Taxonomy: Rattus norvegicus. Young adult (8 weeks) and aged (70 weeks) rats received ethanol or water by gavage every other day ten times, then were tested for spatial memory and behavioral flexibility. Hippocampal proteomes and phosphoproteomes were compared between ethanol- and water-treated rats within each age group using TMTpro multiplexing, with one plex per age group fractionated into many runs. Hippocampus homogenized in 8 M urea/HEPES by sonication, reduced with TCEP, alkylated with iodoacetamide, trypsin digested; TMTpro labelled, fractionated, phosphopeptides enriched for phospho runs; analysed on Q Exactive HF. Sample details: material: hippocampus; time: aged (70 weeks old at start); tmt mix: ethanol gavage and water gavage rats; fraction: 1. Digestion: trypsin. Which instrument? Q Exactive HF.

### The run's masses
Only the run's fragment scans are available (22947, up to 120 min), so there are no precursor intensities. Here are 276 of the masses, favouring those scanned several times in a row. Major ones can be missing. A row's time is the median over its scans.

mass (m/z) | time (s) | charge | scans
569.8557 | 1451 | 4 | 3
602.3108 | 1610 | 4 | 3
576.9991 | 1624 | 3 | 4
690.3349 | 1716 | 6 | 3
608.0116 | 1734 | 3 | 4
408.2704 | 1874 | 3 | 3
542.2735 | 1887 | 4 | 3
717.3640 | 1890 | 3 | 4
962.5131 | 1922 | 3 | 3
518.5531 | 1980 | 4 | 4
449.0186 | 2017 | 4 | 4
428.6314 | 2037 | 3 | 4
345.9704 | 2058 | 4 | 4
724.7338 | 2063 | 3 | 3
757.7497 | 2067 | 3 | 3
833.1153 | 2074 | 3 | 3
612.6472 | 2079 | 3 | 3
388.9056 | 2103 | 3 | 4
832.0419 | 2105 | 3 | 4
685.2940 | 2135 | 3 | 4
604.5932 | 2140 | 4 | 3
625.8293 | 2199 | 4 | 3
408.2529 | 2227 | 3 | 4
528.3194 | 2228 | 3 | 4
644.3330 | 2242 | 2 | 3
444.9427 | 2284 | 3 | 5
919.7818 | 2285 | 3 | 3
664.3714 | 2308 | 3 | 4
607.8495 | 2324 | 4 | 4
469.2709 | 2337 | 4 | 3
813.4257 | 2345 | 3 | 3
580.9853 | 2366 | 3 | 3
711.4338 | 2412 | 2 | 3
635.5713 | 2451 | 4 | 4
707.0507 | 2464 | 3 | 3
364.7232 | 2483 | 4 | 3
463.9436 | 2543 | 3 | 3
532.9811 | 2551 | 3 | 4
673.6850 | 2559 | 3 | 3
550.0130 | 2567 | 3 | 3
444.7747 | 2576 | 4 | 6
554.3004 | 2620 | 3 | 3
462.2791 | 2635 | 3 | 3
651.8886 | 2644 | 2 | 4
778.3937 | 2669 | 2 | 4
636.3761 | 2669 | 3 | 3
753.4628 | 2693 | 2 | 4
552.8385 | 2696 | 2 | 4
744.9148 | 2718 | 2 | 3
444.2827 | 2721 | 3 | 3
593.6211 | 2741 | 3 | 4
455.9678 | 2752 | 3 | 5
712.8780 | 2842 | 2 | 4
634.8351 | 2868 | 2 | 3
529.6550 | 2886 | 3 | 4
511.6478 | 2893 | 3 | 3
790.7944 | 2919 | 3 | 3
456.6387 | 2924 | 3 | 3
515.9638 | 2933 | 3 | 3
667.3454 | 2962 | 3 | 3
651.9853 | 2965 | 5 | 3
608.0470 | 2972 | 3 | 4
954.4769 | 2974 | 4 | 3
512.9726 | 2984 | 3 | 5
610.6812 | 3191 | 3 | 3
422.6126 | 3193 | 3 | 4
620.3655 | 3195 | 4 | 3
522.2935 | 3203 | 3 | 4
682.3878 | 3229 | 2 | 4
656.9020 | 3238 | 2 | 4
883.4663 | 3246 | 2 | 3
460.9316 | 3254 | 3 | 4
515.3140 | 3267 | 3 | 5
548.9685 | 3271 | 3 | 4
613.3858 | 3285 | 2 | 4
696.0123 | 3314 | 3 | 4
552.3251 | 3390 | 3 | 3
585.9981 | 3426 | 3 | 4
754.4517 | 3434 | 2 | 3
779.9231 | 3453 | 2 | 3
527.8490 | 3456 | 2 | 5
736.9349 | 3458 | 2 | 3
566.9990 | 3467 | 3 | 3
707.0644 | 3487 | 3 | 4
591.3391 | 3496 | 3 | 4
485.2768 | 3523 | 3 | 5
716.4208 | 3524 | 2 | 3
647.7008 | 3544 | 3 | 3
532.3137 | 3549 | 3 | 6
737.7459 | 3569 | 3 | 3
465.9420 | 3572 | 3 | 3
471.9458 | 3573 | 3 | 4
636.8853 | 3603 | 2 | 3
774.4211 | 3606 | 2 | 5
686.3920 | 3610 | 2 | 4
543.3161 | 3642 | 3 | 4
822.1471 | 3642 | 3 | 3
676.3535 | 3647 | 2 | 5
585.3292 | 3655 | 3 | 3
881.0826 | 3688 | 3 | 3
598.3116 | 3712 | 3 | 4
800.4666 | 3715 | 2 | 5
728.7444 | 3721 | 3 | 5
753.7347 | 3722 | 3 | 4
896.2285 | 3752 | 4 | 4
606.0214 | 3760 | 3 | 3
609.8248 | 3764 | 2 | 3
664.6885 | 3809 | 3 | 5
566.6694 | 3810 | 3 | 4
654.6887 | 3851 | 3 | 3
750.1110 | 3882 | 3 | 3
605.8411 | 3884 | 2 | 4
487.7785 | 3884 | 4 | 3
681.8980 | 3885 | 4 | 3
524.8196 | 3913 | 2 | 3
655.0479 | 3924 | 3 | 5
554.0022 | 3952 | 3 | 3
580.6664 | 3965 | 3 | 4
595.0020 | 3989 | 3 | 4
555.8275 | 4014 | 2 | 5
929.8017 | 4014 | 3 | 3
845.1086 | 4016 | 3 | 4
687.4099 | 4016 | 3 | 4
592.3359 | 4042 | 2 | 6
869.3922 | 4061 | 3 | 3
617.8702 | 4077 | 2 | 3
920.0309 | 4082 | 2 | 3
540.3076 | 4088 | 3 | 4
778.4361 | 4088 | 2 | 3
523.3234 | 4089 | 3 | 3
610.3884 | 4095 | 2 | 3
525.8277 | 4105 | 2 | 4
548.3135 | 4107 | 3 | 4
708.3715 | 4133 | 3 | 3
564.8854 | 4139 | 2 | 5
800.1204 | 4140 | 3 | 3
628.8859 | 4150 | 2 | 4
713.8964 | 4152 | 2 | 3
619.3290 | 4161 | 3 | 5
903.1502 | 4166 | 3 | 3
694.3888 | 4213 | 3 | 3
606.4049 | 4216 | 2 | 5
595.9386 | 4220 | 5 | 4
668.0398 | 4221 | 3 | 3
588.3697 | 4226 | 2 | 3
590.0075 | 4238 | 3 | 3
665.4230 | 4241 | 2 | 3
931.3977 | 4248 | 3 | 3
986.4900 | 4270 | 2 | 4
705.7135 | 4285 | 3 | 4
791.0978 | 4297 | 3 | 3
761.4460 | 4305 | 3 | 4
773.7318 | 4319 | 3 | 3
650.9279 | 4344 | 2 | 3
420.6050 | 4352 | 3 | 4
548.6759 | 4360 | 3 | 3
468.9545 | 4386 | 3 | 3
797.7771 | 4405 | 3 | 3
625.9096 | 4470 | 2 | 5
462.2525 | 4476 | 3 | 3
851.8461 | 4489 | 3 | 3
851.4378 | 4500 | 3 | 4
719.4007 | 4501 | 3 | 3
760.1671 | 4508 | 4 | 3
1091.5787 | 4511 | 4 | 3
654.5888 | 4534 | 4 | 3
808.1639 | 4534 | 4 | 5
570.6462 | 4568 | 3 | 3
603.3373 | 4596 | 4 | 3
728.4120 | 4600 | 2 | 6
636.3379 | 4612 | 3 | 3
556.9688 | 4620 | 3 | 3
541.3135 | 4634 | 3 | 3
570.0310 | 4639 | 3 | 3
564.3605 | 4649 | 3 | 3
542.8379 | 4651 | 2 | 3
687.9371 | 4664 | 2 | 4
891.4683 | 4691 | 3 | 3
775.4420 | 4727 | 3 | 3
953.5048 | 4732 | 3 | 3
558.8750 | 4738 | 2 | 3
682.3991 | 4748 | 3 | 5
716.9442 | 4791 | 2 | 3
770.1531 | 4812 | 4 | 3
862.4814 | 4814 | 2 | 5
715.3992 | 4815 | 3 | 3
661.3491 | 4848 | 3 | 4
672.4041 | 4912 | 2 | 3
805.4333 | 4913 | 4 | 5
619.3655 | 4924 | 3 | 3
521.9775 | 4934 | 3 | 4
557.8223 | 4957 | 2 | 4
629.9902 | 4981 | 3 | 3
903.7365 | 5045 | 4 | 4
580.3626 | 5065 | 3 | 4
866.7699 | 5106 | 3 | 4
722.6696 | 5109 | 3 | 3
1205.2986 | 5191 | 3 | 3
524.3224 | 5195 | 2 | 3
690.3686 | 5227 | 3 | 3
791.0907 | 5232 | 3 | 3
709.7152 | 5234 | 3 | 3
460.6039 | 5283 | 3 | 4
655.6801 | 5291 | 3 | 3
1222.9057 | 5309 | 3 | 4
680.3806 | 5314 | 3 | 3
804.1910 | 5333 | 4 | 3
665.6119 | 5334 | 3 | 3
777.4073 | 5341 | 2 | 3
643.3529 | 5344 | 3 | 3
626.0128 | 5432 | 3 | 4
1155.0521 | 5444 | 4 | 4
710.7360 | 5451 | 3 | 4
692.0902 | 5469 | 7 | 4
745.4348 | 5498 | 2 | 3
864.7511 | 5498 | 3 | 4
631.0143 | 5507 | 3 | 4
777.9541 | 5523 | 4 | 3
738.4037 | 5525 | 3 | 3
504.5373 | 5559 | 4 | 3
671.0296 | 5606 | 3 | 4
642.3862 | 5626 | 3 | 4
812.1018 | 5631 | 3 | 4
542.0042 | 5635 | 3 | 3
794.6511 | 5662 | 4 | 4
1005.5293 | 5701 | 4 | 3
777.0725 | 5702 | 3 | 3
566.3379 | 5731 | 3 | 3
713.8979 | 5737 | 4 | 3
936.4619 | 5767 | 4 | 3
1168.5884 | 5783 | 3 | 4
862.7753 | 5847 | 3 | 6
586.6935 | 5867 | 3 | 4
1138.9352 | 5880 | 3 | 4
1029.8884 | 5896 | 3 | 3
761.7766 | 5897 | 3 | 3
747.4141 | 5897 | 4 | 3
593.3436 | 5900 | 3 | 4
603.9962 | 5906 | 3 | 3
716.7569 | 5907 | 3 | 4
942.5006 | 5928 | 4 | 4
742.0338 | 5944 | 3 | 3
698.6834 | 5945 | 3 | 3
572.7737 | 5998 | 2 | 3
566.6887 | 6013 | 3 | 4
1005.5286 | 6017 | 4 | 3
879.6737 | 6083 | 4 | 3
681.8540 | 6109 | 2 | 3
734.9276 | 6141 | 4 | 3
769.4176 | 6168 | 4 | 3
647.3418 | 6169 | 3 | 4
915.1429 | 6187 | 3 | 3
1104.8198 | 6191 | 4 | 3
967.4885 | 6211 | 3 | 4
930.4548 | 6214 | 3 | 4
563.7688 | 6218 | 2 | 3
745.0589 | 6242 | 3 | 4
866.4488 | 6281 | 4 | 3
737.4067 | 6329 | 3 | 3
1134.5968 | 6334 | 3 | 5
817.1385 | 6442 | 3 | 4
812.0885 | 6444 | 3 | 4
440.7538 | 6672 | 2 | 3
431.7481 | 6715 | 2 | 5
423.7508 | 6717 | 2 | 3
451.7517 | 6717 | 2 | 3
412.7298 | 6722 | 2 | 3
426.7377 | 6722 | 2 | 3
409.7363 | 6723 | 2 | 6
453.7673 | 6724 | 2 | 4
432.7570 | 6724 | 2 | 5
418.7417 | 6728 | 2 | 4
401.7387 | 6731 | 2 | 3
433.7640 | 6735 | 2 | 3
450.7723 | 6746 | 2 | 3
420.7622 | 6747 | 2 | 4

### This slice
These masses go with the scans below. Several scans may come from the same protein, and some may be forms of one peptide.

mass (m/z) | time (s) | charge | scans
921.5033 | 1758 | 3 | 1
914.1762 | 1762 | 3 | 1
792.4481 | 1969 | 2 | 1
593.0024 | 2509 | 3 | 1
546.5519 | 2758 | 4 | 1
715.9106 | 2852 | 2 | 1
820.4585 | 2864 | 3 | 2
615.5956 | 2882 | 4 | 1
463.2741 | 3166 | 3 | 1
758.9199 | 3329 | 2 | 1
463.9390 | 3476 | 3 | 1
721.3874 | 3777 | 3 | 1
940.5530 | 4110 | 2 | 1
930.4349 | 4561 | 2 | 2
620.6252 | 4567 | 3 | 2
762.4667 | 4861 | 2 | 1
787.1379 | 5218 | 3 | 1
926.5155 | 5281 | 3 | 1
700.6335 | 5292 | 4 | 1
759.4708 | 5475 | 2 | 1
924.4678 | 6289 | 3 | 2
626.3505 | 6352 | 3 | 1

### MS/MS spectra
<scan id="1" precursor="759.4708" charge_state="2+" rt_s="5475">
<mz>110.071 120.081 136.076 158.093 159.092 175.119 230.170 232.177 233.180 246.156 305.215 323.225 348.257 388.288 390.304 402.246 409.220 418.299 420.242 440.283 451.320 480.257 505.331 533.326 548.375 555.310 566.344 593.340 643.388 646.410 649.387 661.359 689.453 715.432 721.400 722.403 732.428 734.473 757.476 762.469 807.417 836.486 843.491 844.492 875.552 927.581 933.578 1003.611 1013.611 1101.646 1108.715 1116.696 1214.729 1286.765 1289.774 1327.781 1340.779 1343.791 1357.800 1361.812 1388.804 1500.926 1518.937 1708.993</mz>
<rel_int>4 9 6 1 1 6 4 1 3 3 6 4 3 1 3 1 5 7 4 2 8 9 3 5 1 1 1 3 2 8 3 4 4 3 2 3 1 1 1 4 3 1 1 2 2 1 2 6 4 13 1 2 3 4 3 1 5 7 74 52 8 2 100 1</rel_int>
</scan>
Possible identities:
- (+304.21)-LSSGILGAIGLGR: 0.90
From: Ectopic P-granules 5 autophagy tethering factor (Epg5, A0A0G2JZ84)
Peak identities: {"158.093": "y1-NH3", "175.119": "y1", "305.215": "tag ion", "390.304": "a1", "402.246": "y4", "418.299": "b1", "505.331": "b2", "643.388": "y7", "649.387": "b4", "734.473": "a5", "762.469": "b5", "875.552": "b6", "1003.611": "b8", "1013.611": "y11", "1116.696": "b9"}

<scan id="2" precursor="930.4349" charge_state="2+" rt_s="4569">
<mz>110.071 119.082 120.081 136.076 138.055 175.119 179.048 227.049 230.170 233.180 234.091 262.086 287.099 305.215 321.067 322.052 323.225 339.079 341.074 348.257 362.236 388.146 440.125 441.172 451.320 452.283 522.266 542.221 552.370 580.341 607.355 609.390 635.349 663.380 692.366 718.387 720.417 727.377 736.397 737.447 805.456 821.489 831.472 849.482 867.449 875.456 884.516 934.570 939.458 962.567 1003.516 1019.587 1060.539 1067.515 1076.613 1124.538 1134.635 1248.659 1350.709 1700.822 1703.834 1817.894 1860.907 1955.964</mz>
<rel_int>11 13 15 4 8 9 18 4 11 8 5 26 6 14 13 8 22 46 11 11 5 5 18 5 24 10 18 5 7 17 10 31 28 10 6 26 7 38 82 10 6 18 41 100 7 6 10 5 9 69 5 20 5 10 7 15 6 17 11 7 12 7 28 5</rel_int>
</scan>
Possible identities:
- (+304.21)-GC(+57.02)ITIIGGGDTATC(+57.02)C(+57.02): 0.99
From: Phosphoglycerate kinase 1 (Pgk1, P16617)
Peak identities: {"179.048": "y1", "234.091": "int TC(+57.02)-CO", "262.086": "int TC(+57.02)", "287.099": "int GGGD", "305.215": "tag ion", "321.067": "y2-H2O", "339.079": "y2", "362.236": "b1", "440.125": "y3", "522.266": "b2", "607.355": "a3", "635.349": "b3", "718.387": "b4-H2O", "736.397": "b4", "821.489": "a5", "831.472": "b5-H2O", "849.482": "b5", "934.570": "a6", "962.567": "b6", "1019.587": "b7", "1076.613": "b8", "1248.659": "b10"}

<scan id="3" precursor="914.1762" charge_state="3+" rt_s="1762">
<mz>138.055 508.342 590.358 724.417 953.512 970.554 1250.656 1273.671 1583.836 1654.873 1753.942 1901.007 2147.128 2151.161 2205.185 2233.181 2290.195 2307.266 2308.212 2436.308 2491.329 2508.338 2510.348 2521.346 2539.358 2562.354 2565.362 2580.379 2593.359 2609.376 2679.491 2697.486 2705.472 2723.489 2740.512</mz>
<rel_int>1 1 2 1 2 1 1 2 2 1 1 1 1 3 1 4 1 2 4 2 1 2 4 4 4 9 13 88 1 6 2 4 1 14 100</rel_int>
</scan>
Possible identities:
- (+304.21)-ERPHEGTRPVHAVFVSEGK(+304.21): 0.90
From: Coronin-1A (Coro1a, Q91ZN1)
Peak identities: {"508.342": "y2", "590.358": "b2", "724.417": "y4", "953.512": "b5", "970.554": "y6", "1250.656": "b8-NH3", "1583.836": "b11-NH3", "1654.873": "b12-NH3", "1753.942": "b13-NH3", "1901.007": "b14-NH3", "2151.161": "y17", "2205.185": "a17", "2233.181": "b17", "2290.195": "b18", "2307.266": "y18", "2740.512": "p"}

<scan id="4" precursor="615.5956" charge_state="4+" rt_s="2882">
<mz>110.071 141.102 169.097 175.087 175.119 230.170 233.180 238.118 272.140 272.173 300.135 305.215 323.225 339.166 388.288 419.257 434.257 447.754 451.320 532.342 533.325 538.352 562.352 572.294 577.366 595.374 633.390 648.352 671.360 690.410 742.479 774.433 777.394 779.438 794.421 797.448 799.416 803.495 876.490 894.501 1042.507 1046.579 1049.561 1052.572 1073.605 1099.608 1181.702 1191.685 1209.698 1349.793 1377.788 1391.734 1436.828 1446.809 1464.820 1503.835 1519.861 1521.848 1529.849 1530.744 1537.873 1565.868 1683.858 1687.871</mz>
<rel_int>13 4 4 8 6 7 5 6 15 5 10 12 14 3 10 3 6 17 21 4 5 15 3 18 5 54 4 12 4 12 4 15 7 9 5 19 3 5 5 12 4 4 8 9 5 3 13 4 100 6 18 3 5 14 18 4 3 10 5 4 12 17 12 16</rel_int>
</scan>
Possible identities:
- (+304.21)-EVDEK(+304.21)PASTPW(+15.99)GSK(+304.21): 0.75
From: Actin-related protein 2/3 complex subunit 1A (Arpc1a, Q99PD4), if the peptide is right
Peak identities: {"141.102": "int PA-CO", "169.097": "int PA", "272.140": "int PW(+15.99)-CO", "300.135": "int PW(+15.99)", "305.215": "tag ion", "434.257": "b1", "447.754": "y5++", "451.320": "y1", "533.325": "b2", "538.352": "y2", "562.352": "int EK(+304.21)", "577.366": "y3-H2O", "595.374": "y3", "648.352": "b3", "774.433": "b9-H2O++", "777.394": "b4", "779.438": "y4-H2O", "797.448": "y4", "876.490": "y5-H2O", "894.501": "y5", "1181.702": "a5", "1191.685": "b5-H2O", "1209.698": "b5", "1349.793": "a7", "1377.788": "b7", "1436.828": "a8", "1446.809": "b8-H2O", "1464.820": "b8", "1537.873": "a9", "1565.868": "b9"}

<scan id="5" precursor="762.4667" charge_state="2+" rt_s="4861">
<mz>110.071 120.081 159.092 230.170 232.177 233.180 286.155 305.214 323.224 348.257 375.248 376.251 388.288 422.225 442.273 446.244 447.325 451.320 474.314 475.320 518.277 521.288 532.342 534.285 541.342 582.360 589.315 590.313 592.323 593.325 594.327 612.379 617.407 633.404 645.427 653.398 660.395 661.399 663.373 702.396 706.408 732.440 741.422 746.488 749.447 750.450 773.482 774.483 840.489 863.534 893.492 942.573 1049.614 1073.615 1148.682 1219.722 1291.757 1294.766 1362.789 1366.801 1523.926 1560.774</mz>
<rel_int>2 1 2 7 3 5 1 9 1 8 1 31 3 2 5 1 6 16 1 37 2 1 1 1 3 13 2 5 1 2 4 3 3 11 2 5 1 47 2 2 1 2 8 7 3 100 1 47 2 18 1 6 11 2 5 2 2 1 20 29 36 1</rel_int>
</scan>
Possible identities:
- (+304.21)-AVWLPAMK(+304.21): 0.99
From: AP-1 complex subunit beta-1 (Ap1b1, P52303)
Peak identities: {"159.092": "W immonium", "286.155": "int VW", "305.214": "tag ion", "348.257": "a1", "376.251": "b1", "447.325": "a2", "451.320": "y1", "475.320": "b2", "582.360": "y2", "633.404": "a3", "653.398": "y3", "661.399": "b3", "732.440": "y4-H2O", "746.488": "a4", "750.450": "y4", "774.483": "b4", "863.534": "y5", "942.573": "b6", "1049.614": "y6", "1073.615": "b7", "1148.682": "y7", "1523.926": "p"}

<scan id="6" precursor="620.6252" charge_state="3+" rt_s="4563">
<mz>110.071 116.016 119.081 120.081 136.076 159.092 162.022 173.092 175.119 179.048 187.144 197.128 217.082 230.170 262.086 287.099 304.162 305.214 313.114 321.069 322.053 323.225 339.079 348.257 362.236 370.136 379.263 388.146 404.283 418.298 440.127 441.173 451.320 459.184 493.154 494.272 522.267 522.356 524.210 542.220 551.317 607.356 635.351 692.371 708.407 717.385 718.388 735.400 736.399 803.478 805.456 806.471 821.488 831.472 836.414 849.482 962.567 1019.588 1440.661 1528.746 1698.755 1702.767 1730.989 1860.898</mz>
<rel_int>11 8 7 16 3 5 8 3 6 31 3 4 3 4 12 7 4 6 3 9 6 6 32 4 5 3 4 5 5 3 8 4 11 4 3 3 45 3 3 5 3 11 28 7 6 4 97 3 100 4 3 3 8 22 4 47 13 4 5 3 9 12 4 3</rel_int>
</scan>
The same neutral mass as scan 2, in a different charge state and at about the same time. The peaks in common include that scan's b3, b4, b5, b6, b7, y1, y2 and y3.
Possible identities:
- (+304.21)-GC(+57.02)ITIIGGGDTATC(+57.02)C(+57.02): 0.99
From: Phosphoglycerate kinase 1 (Pgk1, P16617)
Peak identities: {"173.092": "int TA", "179.048": "y1", "217.082": "int DT", "262.086": "int TC(+57.02)", "287.099": "int GGGD", "305.214": "tag ion", "321.069": "y2-H2O", "339.079": "y2", "362.236": "b1", "440.127": "y3", "493.154": "y4-H2O", "494.272": "a2", "522.267": "b2", "607.356": "a3", "635.351": "b3", "708.407": "a4", "718.388": "b4-H2O", "736.399": "b4", "821.488": "a5", "831.472": "b5-H2O", "849.482": "b5", "962.567": "b6", "1019.588": "b7"}

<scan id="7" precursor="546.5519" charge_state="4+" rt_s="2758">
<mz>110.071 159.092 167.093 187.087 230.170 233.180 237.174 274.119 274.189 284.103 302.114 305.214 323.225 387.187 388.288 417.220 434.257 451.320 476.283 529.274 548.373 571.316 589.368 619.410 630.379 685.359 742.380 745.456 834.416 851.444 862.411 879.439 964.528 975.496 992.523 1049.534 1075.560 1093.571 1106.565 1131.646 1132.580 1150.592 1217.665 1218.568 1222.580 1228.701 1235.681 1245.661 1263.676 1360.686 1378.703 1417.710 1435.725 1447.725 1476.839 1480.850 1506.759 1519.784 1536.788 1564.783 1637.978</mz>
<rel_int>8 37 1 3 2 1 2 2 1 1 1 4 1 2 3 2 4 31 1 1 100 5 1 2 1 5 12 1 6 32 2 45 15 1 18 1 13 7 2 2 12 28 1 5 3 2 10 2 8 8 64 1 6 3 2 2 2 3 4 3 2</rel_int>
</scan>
Possible identities:
- (+304.21)-EHNGHITGIDWAPK(+304.21): 0.99
From: Actin-related protein 2/3 complex subunit 1A (Arpc1a, Q99PD4)
Peak identities: {"110.071": "H immonium", "159.092": "W immonium", "274.119": "int DW-CO", "302.114": "int DW", "305.214": "tag ion", "387.187": "int TGID", "434.257": "b1", "451.320": "y1", "548.373": "y2", "571.316": "b2", "619.410": "y3", "685.359": "b3", "742.380": "b4", "851.444": "a5", "862.411": "b5-NH3", "879.439": "b5", "964.528": "a6", "975.496": "b6-NH3", "992.523": "b6", "1075.560": "b7-H2O", "1093.571": "b7", "1132.580": "b8-H2O", "1150.592": "b8", "1235.681": "a9", "1245.661": "b9-H2O", "1263.676": "b9", "1360.686": "b10-H2O", "1378.703": "b10", "1536.788": "a11", "1564.783": "b11"}

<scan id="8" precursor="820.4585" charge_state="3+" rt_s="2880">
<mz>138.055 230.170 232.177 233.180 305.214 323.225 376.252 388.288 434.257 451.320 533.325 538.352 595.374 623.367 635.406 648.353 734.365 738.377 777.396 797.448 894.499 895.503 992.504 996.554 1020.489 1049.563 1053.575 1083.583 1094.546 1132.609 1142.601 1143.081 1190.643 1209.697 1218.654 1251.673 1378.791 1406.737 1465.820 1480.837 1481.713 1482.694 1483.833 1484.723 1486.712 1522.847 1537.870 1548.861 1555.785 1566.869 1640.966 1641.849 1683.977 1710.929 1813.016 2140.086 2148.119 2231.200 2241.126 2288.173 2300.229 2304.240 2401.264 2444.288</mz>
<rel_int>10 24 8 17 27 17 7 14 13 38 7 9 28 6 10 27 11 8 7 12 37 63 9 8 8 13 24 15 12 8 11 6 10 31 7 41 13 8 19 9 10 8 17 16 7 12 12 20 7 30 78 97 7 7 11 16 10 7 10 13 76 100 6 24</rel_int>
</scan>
Possible identities:
- (+304.21)-EVDEK(+304.21)PASTPW(+15.99)GSK(+304.21): 0.75
From: Actin-related protein 2/3 complex subunit 1A (Arpc1a, Q99PD4), if the peptide is right
Peak identities: {"305.214": "tag ion", "434.257": "b1", "451.320": "y1", "533.325": "b2", "538.352": "y2", "595.374": "y3", "648.353": "b3", "777.396": "b4", "797.448": "y4", "894.499": "y5", "1209.697": "b5"}

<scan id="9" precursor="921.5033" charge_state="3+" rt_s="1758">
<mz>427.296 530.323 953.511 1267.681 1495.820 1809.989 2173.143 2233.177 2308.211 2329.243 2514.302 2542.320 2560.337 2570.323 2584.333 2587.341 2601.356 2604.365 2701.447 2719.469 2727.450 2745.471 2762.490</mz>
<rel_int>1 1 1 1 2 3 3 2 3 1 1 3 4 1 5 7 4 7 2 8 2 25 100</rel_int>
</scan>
Possible identities: no reliable match

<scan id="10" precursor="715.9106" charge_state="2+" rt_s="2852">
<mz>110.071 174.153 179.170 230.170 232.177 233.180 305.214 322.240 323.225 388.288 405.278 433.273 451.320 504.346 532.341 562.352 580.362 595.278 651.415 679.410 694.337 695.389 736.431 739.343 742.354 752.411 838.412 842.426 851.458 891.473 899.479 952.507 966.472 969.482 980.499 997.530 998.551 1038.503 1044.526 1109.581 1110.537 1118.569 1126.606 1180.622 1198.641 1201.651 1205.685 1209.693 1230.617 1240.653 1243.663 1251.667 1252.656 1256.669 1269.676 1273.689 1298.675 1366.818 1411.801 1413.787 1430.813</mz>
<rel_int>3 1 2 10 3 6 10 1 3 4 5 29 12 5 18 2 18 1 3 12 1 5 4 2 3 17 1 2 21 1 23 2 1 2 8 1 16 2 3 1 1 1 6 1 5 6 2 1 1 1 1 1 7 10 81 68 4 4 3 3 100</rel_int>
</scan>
Possible identities:
- (+304.21)-QVFGDEK(+304.21): 0.99
From: Palmitoyltransferase ZDHHC2 (Zdhhc2, Q9JKR5)
Peak identities: {"305.214": "tag ion", "405.278": "a1", "433.273": "b1", "451.320": "y1", "504.346": "a2", "532.341": "b2", "562.352": "y2-H2O", "580.362": "y2", "651.415": "a3", "679.410": "b3", "695.389": "y3", "736.431": "b4", "752.411": "y4", "851.458": "b5", "899.479": "y5", "952.507": "a6", "980.499": "b6", "998.551": "y6", "1430.813": "p"}

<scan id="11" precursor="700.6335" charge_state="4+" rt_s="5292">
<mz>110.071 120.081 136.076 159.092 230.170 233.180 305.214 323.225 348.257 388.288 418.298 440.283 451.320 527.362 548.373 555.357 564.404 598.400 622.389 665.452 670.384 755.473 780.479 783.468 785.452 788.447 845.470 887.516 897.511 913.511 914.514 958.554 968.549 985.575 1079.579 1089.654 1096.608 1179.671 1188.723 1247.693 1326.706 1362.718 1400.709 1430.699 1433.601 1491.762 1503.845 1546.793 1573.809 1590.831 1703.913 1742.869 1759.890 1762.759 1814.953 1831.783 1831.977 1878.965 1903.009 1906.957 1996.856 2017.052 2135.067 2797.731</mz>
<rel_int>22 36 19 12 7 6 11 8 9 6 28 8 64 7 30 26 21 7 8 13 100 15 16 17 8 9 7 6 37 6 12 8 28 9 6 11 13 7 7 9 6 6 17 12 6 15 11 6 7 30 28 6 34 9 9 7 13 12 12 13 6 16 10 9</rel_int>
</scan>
Possible identities:
- (+304.21)-LHDINAQLVEDQGFLDTLK(+304.21) plus a sodium ion in place of a proton (+21.982 Da), site not determined: 0.90
From: AP-1 complex subunit beta-1 (Ap1b1, P52303)
Peak identities: {"110.071": "H immonium", "120.081": "F immonium", "305.214": "tag ion", "418.298": "b1", "451.320": "y1", "527.362": "a2", "555.357": "b2", "564.404": "y2", "665.452": "y3", "670.384": "b3", "755.473": "a4", "780.479": "y4", "783.468": "b4", "897.511": "b5", "968.549": "b6", "1079.579": "b7-NH3", "1096.608": "b7", "1362.718": "y9", "1491.762": "y10", "1573.809": "y11-NH3", "1590.831": "y11", "1703.913": "y12", "1742.869": "b13-NH3", "1759.890": "b13", "1814.953": "y13-NH3", "1831.977": "y13", "1878.965": "a14", "1903.009": "y14", "1906.957": "b14", "2017.052": "y15", "2135.067": "b16"}

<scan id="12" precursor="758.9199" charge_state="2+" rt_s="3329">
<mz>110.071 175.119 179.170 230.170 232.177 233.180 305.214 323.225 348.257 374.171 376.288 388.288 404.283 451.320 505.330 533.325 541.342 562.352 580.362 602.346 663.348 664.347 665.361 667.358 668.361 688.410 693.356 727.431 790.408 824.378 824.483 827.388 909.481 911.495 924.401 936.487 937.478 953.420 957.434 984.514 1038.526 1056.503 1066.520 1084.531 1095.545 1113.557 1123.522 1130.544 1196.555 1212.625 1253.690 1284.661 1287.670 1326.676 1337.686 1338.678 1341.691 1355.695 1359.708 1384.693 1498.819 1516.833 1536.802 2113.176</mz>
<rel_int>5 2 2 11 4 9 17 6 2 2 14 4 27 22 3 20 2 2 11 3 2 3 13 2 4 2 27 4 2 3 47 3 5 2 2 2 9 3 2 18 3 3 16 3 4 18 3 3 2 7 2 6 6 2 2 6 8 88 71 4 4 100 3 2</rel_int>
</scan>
Possible identities:
- (+304.21)-VEC(+57.02)PFEK(+304.21): 0.99
From: RasGEF domain family, member 1A (Rasgef1a, A0ABK0LHK1)
Peak identities: {"305.214": "tag ion", "374.171": "int PFE", "376.288": "a1", "404.283": "b1", "451.320": "y1", "505.330": "a2", "533.325": "b2", "562.352": "y2-H2O", "580.362": "y2", "665.361": "a3", "693.356": "b3", "727.431": "y3", "790.408": "b4", "824.483": "y4", "909.481": "a5", "937.478": "b5", "984.514": "y5", "1038.526": "a6", "1066.520": "b6", "1095.545": "y6-H2O", "1113.557": "y6", "1516.833": "p"}

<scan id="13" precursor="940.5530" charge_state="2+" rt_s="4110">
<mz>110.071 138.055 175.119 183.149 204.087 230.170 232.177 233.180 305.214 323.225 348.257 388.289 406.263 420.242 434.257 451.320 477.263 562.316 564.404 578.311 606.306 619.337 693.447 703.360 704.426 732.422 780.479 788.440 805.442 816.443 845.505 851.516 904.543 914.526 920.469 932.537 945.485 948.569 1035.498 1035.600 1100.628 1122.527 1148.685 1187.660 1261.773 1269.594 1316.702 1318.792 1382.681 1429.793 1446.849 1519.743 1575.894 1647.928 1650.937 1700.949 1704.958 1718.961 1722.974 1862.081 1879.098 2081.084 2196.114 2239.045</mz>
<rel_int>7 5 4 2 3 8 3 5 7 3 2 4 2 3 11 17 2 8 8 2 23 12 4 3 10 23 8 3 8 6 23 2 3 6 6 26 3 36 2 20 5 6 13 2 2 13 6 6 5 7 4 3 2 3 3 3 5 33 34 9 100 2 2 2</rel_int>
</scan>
Possible identities:
- (+304.21)-EQGILSPASELK(+304.21): 0.99
From: Ectopic P-granules 5 autophagy tethering factor (Epg5, A0A0G2JZ84)
Peak identities: {"305.214": "tag ion", "406.263": "a1", "434.257": "b1", "451.320": "y1", "562.316": "b2", "564.404": "y2", "619.337": "b3", "693.447": "y3", "704.426": "a4", "732.422": "b4", "780.479": "y4", "845.505": "b5", "851.516": "y5", "904.543": "a6", "914.526": "b6-H2O", "932.537": "b6", "948.569": "y6", "1035.600": "y7", "1100.628": "b8", "1148.685": "y8", "1187.660": "b9", "1261.773": "y9", "1316.702": "b10", "1318.792": "y10", "1429.793": "b11", "1446.849": "y11"}

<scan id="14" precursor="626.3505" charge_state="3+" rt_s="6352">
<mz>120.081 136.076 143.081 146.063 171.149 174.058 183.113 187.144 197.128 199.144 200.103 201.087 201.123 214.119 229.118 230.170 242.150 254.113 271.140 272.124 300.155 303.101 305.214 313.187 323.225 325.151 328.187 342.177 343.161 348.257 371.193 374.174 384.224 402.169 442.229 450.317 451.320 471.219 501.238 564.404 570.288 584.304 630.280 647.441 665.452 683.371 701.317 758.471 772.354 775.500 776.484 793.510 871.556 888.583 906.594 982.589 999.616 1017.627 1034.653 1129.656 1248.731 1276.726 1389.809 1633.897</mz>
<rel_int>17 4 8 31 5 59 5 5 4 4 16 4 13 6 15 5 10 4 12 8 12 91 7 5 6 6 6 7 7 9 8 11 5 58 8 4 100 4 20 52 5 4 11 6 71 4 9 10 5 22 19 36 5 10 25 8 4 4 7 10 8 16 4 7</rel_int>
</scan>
Possible identities:
- (+42.01)-MEVVEAAAQLQTLK(+304.21): 0.99
From: H/ACA ribonucleoprotein complex non-core subunit NAF1 (Naf1, Q52KK4)
Peak identities: {"143.081": "int AA", "146.063": "a1", "171.149": "int VV-CO", "174.058": "b1", "199.144": "int VV", "200.103": "int AQ", "201.087": "int EA", "201.123": "int EV-CO", "214.119": "int AAA", "229.118": "int EV", "242.150": "int QL", "254.113": "int EAA-H2O", "271.140": "int AAQ", "272.124": "int EAA", "300.155": "int VEA", "303.101": "b2", "305.214": "tag ion", "313.187": "int AQL", "328.187": "int EVV", "342.177": "int AAAQ", "343.161": "int EAAA", "371.193": "int VEAA", "374.174": "a3", "384.224": "int AAQL", "402.169": "b3", "451.320": "y1", "501.238": "b4", "564.404": "y2", "630.280": "b5", "647.441": "y3-H2O", "665.452": "y3", "701.317": "b6", "772.354": "b7", "775.500": "y4-H2O", "776.484": "y4-NH3", "793.510": "y4", "888.583": "y5-H2O", "906.594": "y5", "1017.627": "y6-NH3", "1034.653": "y6"}

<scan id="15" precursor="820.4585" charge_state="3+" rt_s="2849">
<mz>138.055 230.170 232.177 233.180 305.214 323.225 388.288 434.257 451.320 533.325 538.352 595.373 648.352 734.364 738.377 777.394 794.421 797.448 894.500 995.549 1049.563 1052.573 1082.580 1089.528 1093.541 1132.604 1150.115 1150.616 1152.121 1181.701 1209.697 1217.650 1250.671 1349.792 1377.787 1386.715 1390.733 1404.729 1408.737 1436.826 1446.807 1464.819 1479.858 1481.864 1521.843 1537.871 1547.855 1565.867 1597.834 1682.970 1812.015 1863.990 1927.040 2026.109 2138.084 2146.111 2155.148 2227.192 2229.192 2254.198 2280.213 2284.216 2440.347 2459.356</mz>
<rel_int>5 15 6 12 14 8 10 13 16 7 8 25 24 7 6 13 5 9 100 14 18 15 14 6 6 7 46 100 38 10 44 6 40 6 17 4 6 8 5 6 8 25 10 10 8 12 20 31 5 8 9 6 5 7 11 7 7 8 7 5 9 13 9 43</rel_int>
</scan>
Possible identities:
- (+304.21)-EVDEK(+304.21)PASTPW(+15.99)GSK(+304.21): 0.90
From: Actin-related protein 2/3 complex subunit 1A (Arpc1a, Q99PD4)
Peak identities: {"305.214": "tag ion", "434.257": "b1", "451.320": "y1", "533.325": "b2", "538.352": "y2", "595.373": "y3", "648.352": "b3", "777.394": "b4", "797.448": "y4", "894.500": "y5", "995.549": "y6", "1082.580": "y7", "1181.701": "a5", "1209.697": "b5", "1250.671": "y9", "1349.792": "a7", "1377.787": "b7", "1436.826": "a8", "1446.807": "b8-H2O", "1464.819": "b8", "1537.871": "a9", "1547.855": "b9-H2O", "1565.867": "b9", "1682.970": "y10", "1812.015": "y11", "1927.040": "y12", "2026.109": "y13", "2459.356": "p"}

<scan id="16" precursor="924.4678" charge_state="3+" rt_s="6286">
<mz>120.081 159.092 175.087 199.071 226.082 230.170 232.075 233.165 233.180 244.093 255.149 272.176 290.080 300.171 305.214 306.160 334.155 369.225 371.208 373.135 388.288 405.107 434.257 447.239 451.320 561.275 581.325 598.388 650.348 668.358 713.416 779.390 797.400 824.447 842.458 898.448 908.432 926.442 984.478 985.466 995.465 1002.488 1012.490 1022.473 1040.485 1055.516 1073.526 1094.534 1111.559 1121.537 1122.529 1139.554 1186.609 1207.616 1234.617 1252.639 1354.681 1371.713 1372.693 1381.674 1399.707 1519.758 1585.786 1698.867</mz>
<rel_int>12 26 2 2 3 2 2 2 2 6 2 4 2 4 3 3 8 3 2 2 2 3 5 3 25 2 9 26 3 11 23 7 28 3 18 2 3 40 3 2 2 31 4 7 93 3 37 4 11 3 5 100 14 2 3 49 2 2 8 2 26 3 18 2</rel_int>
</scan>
Possible identities:
- (+304.21)-EFSEENVLFWLAC(+57.02)EDFK(+304.21): 0.99
From: Regulator of G-protein signaling 10 (Rgs10, P49806)
Peak identities: {"120.081": "F immonium", "159.092": "W immonium", "226.082": "int EN-H2O", "232.075": "int AC(+57.02)", "244.093": "int EN", "272.176": "int WL-CO", "290.080": "int C(+57.02)E", "300.171": "int WL", "305.214": "tag ion", "306.160": "int FW-CO", "334.155": "int FW", "371.208": "int WLA", "373.135": "int EEN", "405.107": "int C(+57.02)ED", "434.257": "b1", "447.239": "int LFW", "451.320": "y1", "581.325": "b2", "598.388": "y2", "650.348": "b3-H2O", "668.358": "b3", "713.416": "y3", "779.390": "b4-H2O", "797.400": "b4", "824.447": "y4-H2O", "842.458": "y4", "898.448": "a5", "908.432": "b5-H2O", "926.442": "b5", "984.478": "y5-H2O", "985.466": "y5-NH3", "1002.488": "y5", "1012.490": "a6", "1022.473": "b6-H2O", "1040.485": "b6", "1055.516": "y6-H2O", "1073.526": "y6", "1111.559": "a7", "1121.537": "b7-H2O", "1122.529": "b7-NH3", "1139.554": "b7", "1186.609": "y7", "1234.617": "b8-H2O", "1252.639": "b8", "1354.681": "y8-H2O", "1371.713": "a9", "1372.693": "y8", "1399.707": "b9", "1519.758": "y9", "1585.786": "b10", "1698.867": "b11"}

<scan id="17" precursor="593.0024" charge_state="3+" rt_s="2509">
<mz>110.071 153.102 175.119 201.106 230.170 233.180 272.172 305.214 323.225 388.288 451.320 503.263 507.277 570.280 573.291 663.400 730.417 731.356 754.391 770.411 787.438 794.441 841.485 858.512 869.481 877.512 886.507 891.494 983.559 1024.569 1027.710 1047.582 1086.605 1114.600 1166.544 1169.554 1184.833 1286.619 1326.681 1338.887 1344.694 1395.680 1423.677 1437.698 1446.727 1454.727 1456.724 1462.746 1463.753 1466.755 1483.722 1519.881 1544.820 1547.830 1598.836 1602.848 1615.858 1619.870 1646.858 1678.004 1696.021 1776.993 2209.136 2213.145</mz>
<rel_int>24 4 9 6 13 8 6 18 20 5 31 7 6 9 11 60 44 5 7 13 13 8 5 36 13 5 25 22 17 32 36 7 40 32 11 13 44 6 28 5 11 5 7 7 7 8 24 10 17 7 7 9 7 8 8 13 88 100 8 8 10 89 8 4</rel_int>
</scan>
Possible identities:
- (+304.21)-GRPDGVPMPDK(+304.21): 0.99
From: Phosphoglycerate kinase 1 (Pgk1, P16617)
Peak identities: {"305.214": "tag ion", "451.320": "y1", "573.291": "y8-NH3++", "663.400": "y3", "730.417": "b4", "770.411": "b5-NH3", "787.438": "b5", "794.441": "y4", "858.512": "a6", "869.481": "b6-NH3", "886.507": "b6", "891.494": "y5", "983.559": "b7", "1047.582": "y7", "1086.605": "a8", "1114.600": "b8", "1326.681": "b10", "1776.993": "p"}

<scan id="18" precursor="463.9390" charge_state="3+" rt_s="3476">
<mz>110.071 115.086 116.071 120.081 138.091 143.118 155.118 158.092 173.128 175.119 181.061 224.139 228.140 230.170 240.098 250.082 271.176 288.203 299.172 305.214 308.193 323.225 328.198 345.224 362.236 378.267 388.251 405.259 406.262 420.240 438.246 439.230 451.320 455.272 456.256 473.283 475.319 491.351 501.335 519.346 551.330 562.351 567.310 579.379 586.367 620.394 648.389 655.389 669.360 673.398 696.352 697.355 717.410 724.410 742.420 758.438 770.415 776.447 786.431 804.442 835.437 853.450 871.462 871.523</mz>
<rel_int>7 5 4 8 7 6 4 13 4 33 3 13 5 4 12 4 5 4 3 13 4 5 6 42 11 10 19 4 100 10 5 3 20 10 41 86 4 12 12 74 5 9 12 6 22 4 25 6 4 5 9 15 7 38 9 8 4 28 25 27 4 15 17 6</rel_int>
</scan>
Possible identities:
- (+304.21)-TLES(-18.01)SIQGLR: 0.85
From: Actin-related protein 2/3 complex subunit 1A (Arpc1a, Q99PD4)
Peak identities: {"158.092": "y1-NH3", "175.119": "y1", "271.176": "y2-NH3", "288.203": "y2", "299.172": "int IQG", "305.214": "tag ion", "328.198": "y3-NH3", "345.224": "y3", "378.267": "a1", "406.262": "b1", "455.272": "y4-H2O", "456.256": "y4-NH3", "473.283": "y4", "491.351": "a2", "501.335": "b2-H2O", "519.346": "b2", "586.367": "y5", "620.394": "a3", "648.389": "b3", "655.389": "y6-H2O", "673.398": "y6", "717.410": "b4", "724.410": "y7-H2O", "742.420": "y7", "776.447": "a5", "786.431": "b5-H2O", "804.442": "b5", "853.450": "y8-H2O", "871.462": "y8"}

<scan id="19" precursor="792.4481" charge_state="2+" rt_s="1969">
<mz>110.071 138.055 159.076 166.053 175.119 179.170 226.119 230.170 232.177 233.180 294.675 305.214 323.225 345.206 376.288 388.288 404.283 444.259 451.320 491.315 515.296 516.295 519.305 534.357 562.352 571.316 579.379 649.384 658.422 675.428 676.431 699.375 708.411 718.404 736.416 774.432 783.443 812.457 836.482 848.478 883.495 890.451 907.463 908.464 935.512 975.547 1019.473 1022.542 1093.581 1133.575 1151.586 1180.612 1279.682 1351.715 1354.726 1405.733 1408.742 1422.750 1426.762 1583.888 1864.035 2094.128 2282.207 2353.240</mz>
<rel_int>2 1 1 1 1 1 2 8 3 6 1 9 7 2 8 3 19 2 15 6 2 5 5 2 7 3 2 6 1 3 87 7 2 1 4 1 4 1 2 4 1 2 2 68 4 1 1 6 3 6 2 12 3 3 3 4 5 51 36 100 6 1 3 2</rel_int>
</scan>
Possible identities:
- (+304.21)-VSASSGDPQK(+304.21): 0.99
From: Adenosine receptor A1 (Adora1, P25099)
Peak identities: {"159.076": "int SA", "226.119": "int PQ", "305.214": "tag ion", "376.288": "a1", "404.283": "b1", "451.320": "y1", "491.315": "b2", "534.357": "a3", "562.352": "b3", "579.379": "y2", "649.384": "b4", "658.422": "y3-H2O", "676.431": "y3", "718.404": "b5-H2O", "736.416": "b5", "774.432": "y4-NH3", "783.443": "p-H2O++", "848.478": "y5", "890.451": "b7-H2O", "908.464": "b7", "935.512": "y6", "1022.542": "y7", "1093.581": "y8", "1133.575": "b9", "1180.612": "y9", "1583.888": "p"}

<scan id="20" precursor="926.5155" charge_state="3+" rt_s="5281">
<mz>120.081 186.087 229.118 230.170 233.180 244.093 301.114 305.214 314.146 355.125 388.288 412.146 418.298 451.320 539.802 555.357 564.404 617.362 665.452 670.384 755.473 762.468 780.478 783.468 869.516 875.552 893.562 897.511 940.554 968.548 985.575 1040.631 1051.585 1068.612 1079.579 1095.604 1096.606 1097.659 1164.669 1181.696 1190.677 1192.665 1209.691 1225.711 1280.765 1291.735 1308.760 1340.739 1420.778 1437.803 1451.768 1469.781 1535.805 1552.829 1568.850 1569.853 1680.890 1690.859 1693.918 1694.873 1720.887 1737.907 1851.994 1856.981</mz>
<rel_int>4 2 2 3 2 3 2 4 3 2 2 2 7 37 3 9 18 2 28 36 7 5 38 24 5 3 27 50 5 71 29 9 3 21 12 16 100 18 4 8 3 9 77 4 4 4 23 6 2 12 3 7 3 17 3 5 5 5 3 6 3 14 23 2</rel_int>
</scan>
Relative to scan 11, this peptide measures about 21.98 Da lighter. Recurring here: scan 11's b4, b5, b6, b7, y1, y2, y3 and y4. Shifted by that mass: that scan's b13 to 1737.907, y9 to 1340.739, y10 to 1469.781, y11 to 1568.850.
Possible identities:
- (+304.21)-LHDINAQLVEDQGFLDTLK(+304.21): 0.99
From: AP-1 complex subunit beta-1 (Ap1b1, P52303)
Peak identities: {"120.081": "F immonium", "186.087": "int NA", "229.118": "int DI", "244.093": "int DQ", "301.114": "int DQG", "305.214": "tag ion", "314.146": "int NAQ", "418.298": "b1", "451.320": "y1", "539.802": "b7-H2O++", "555.357": "b2", "564.404": "y2", "665.452": "y3", "670.384": "b3", "755.473": "a4", "762.468": "y4-H2O", "780.478": "y4", "783.468": "b4", "869.516": "a5", "875.552": "y5-H2O", "893.562": "y5", "897.511": "b5", "940.554": "a6", "968.548": "b6", "1040.631": "y6", "1068.612": "a7", "1079.579": "b7-NH3", "1096.606": "b7", "1097.659": "y7", "1181.696": "a8", "1192.665": "b8-NH3", "1209.691": "b8", "1225.711": "y8", "1280.765": "a9", "1291.735": "b9-NH3", "1308.760": "b9", "1340.739": "y9", "1420.778": "b10-NH3", "1437.803": "b10", "1451.768": "y10-H2O", "1469.781": "y10", "1535.805": "b11-NH3", "1552.829": "b11", "1568.850": "y11", "1569.853": "y11 M+1", "1680.890": "b12", "1720.887": "b13-NH3", "1737.907": "b13"}

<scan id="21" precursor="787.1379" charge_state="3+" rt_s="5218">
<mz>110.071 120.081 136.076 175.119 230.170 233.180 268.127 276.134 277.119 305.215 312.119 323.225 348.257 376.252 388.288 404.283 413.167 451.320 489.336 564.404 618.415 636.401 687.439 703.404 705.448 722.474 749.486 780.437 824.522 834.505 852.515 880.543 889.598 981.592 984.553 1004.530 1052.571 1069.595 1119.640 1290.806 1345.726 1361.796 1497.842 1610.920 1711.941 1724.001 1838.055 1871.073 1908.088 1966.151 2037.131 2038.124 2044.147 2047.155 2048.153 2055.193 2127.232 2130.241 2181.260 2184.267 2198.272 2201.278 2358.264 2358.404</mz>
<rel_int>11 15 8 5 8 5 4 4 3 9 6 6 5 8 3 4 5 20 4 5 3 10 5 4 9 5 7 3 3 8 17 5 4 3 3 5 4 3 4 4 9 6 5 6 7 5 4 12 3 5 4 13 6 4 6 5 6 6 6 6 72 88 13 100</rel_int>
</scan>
Possible identities:
- (+304.21)-ALES(-18.01)PERPFLAILGGAK(+304.21): 0.40
- (+304.21)-ALE(-18.01)SPERPFLAILGGAK(+304.21): 0.25
- (+304.21)-ALESPE(-18.01)RPFLAILGGAK(+304.21): 0.20
These differ only in where the modification sits.
From: Phosphoglycerate kinase 1 (Pgk1, P16617)
Peak identities (best match): {"120.081": "F immonium", "305.215": "tag ion", "348.257": "a1", "376.252": "b1", "451.320": "y1", "489.336": "b2", "636.401": "y4", "749.486": "y5", "1052.571": "b7-NH3", "1069.595": "b7", "1290.806": "y10", "1497.842": "b11", "1610.920": "b12", "1724.001": "b13", "1838.055": "b15", "1871.073": "y15", "1966.151": "y16-H2O"}

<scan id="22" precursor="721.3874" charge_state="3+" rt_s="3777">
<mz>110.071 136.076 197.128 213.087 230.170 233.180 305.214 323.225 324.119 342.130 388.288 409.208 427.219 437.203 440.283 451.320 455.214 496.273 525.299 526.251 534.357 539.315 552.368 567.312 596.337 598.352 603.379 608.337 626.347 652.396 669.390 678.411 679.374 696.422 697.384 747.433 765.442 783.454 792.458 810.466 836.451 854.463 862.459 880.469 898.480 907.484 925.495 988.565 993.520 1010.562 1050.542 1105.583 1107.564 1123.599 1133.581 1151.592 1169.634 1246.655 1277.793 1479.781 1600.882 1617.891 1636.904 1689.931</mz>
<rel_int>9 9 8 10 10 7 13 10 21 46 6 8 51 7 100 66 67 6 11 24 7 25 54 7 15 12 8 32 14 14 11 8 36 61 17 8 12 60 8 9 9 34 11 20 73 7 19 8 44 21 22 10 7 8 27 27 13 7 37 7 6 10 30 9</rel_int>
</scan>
Possible identities:
- (+304.21)-Q(-17.03)TEIAYGTLDSGSTK(+304.21): 0.65
From: Glutamate receptor 2 (Gria2, P19491) (or a close relative), if the peptide is right
Peak identities: {"136.076": "Y immonium", "305.214": "tag ion", "451.320": "y1", "534.357": "y2-H2O", "552.368": "y2", "678.411": "y4-H2O", "696.422": "y4", "765.442": "y5-H2O", "783.454": "y5", "880.469": "y6-H2O", "898.480": "y6", "993.520": "b6", "1050.542": "b7", "1123.599": "a8", "1133.581": "b8-H2O", "1151.592": "b8", "1169.634": "y9", "1246.655": "b9-H2O"}

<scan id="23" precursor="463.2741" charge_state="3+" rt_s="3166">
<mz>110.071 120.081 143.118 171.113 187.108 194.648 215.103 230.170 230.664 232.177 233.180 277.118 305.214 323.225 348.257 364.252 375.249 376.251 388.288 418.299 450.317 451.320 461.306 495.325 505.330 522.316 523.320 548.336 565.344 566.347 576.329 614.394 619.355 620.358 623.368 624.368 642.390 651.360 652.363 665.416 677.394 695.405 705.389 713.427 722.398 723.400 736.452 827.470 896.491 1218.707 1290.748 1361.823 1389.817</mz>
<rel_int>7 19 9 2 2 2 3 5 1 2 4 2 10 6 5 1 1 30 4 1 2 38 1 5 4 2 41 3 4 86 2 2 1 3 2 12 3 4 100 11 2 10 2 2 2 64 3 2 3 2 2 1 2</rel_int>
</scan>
Possible identities:
- (+304.21)-AFEAVDK(+304.21): 0.99
From: DnaJ homolog subfamily C member 8 (Dnajc8, Q642C0)
Peak identities: {"120.081": "F immonium", "143.118": "int AV-CO", "171.113": "int AV", "187.108": "int VD-CO", "215.103": "int VD", "277.118": "int FE", "305.214": "tag ion", "348.257": "a1", "376.251": "b1", "451.320": "y1", "495.325": "a2", "523.320": "b2", "548.336": "y2-H2O", "566.347": "y2", "624.368": "a3", "652.363": "b3", "665.416": "y3", "695.405": "a4", "705.389": "b4-H2O", "723.400": "b4", "736.452": "y4"}

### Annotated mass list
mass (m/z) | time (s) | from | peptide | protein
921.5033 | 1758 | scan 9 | unknown | -
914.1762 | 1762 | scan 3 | (+304.21)-ERPHEGTRPVHAVFVSEGK(+304.21) | Coro1a
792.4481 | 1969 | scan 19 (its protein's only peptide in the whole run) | (+304.21)-VSASSGDPQK(+304.21) | Adora1 (rests on one peptide)
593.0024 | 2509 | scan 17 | (+304.21)-GRPDGVPMPDK(+304.21) | Pgk1
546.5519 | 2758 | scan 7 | (+304.21)-EHNGHITGIDWAPK(+304.21) | Arpc1a
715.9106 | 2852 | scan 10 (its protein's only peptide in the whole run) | (+304.21)-QVFGDEK(+304.21) | Zdhhc2 (rests on one peptide)
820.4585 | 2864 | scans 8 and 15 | (+304.21)-EVDEK(+304.21)PASTPW(+15.99)GSK(+304.21) | Arpc1a
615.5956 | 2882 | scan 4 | (+304.21)-EVDEK(+304.21)PASTPW(+15.99)GSK(+304.21) (uncertain) | Arpc1a, if the peptide is right
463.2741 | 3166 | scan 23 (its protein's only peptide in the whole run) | (+304.21)-AFEAVDK(+304.21) | Dnajc8 (rests on one peptide)
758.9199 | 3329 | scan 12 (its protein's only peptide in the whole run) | (+304.21)-VEC(+57.02)PFEK(+304.21) | Rasgef1a (rests on one peptide)
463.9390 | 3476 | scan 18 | (+304.21)-TLES(-18.01)SIQGLR | Arpc1a
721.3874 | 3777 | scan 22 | (+304.21)-Q(-17.03)TEIAYGTLDSGSTK(+304.21) (uncertain) | Gria2 (or a close relative), if the peptide is right
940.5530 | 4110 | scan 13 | (+304.21)-EQGILSPASELK(+304.21) | Epg5
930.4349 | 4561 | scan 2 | (+304.21)-GC(+57.02)ITIIGGGDTATC(+57.02)C(+57.02) | Pgk1
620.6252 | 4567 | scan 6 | (+304.21)-GC(+57.02)ITIIGGGDTATC(+57.02)C(+57.02) | Pgk1
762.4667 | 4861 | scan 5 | (+304.21)-AVWLPAMK(+304.21) | Ap1b1
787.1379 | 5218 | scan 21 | (+304.21)-ALES(-18.01)PERPFLAILGGAK(+304.21) (site uncertain) | Pgk1
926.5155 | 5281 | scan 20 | (+304.21)-LHDINAQLVEDQGFLDTLK(+304.21) | Ap1b1
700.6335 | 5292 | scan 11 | (+304.21)-LHDINAQLVEDQGFLDTLK(+304.21) and a sodium ion in place of a proton (+21.982 Da), position not fixed by the fragments | Ap1b1
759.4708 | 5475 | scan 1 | (+304.21)-LSSGILGAIGLGR | Epg5
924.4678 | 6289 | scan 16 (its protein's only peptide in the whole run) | (+304.21)-EFSEENVLFWLAC(+57.02)EDFK(+304.21) | Rgs10 (rests on one peptide)
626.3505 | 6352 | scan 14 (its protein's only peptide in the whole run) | (+42.01)-MEVVEAAAQLQTLK(+304.21) | Naf1 (rests on one peptide)

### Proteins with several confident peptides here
- Scans 1 and 13: 2 peptides of Ectopic P-granules 5 autophagy tethering factor (Epg5, A0A0G2JZ84). These scans cover residues 42-53 and 2458-2470 of its 2575 residues.
- Scans 2, 6, 17 and 21: 3 peptides of Phosphoglycerate kinase 1 (Pgk1, P16617). These scans cover residues 65-75, 200-216 and 366-380 of its 417 residues.
- Scans 5, 11 and 20: 2 peptides of AP-1 complex subunit beta-1 (Ap1b1, P52303). These scans cover residues 148-166 and 724-731 of its 949 residues.
- Scans 7, 15 and 18: 3 peptides of Actin-related protein 2/3 complex subunit 1A (Arpc1a, Q99PD4). These scans cover residues 50-63, 175-188 and 359-368 of its 370 residues. Scans 4 and 8 may belong here too.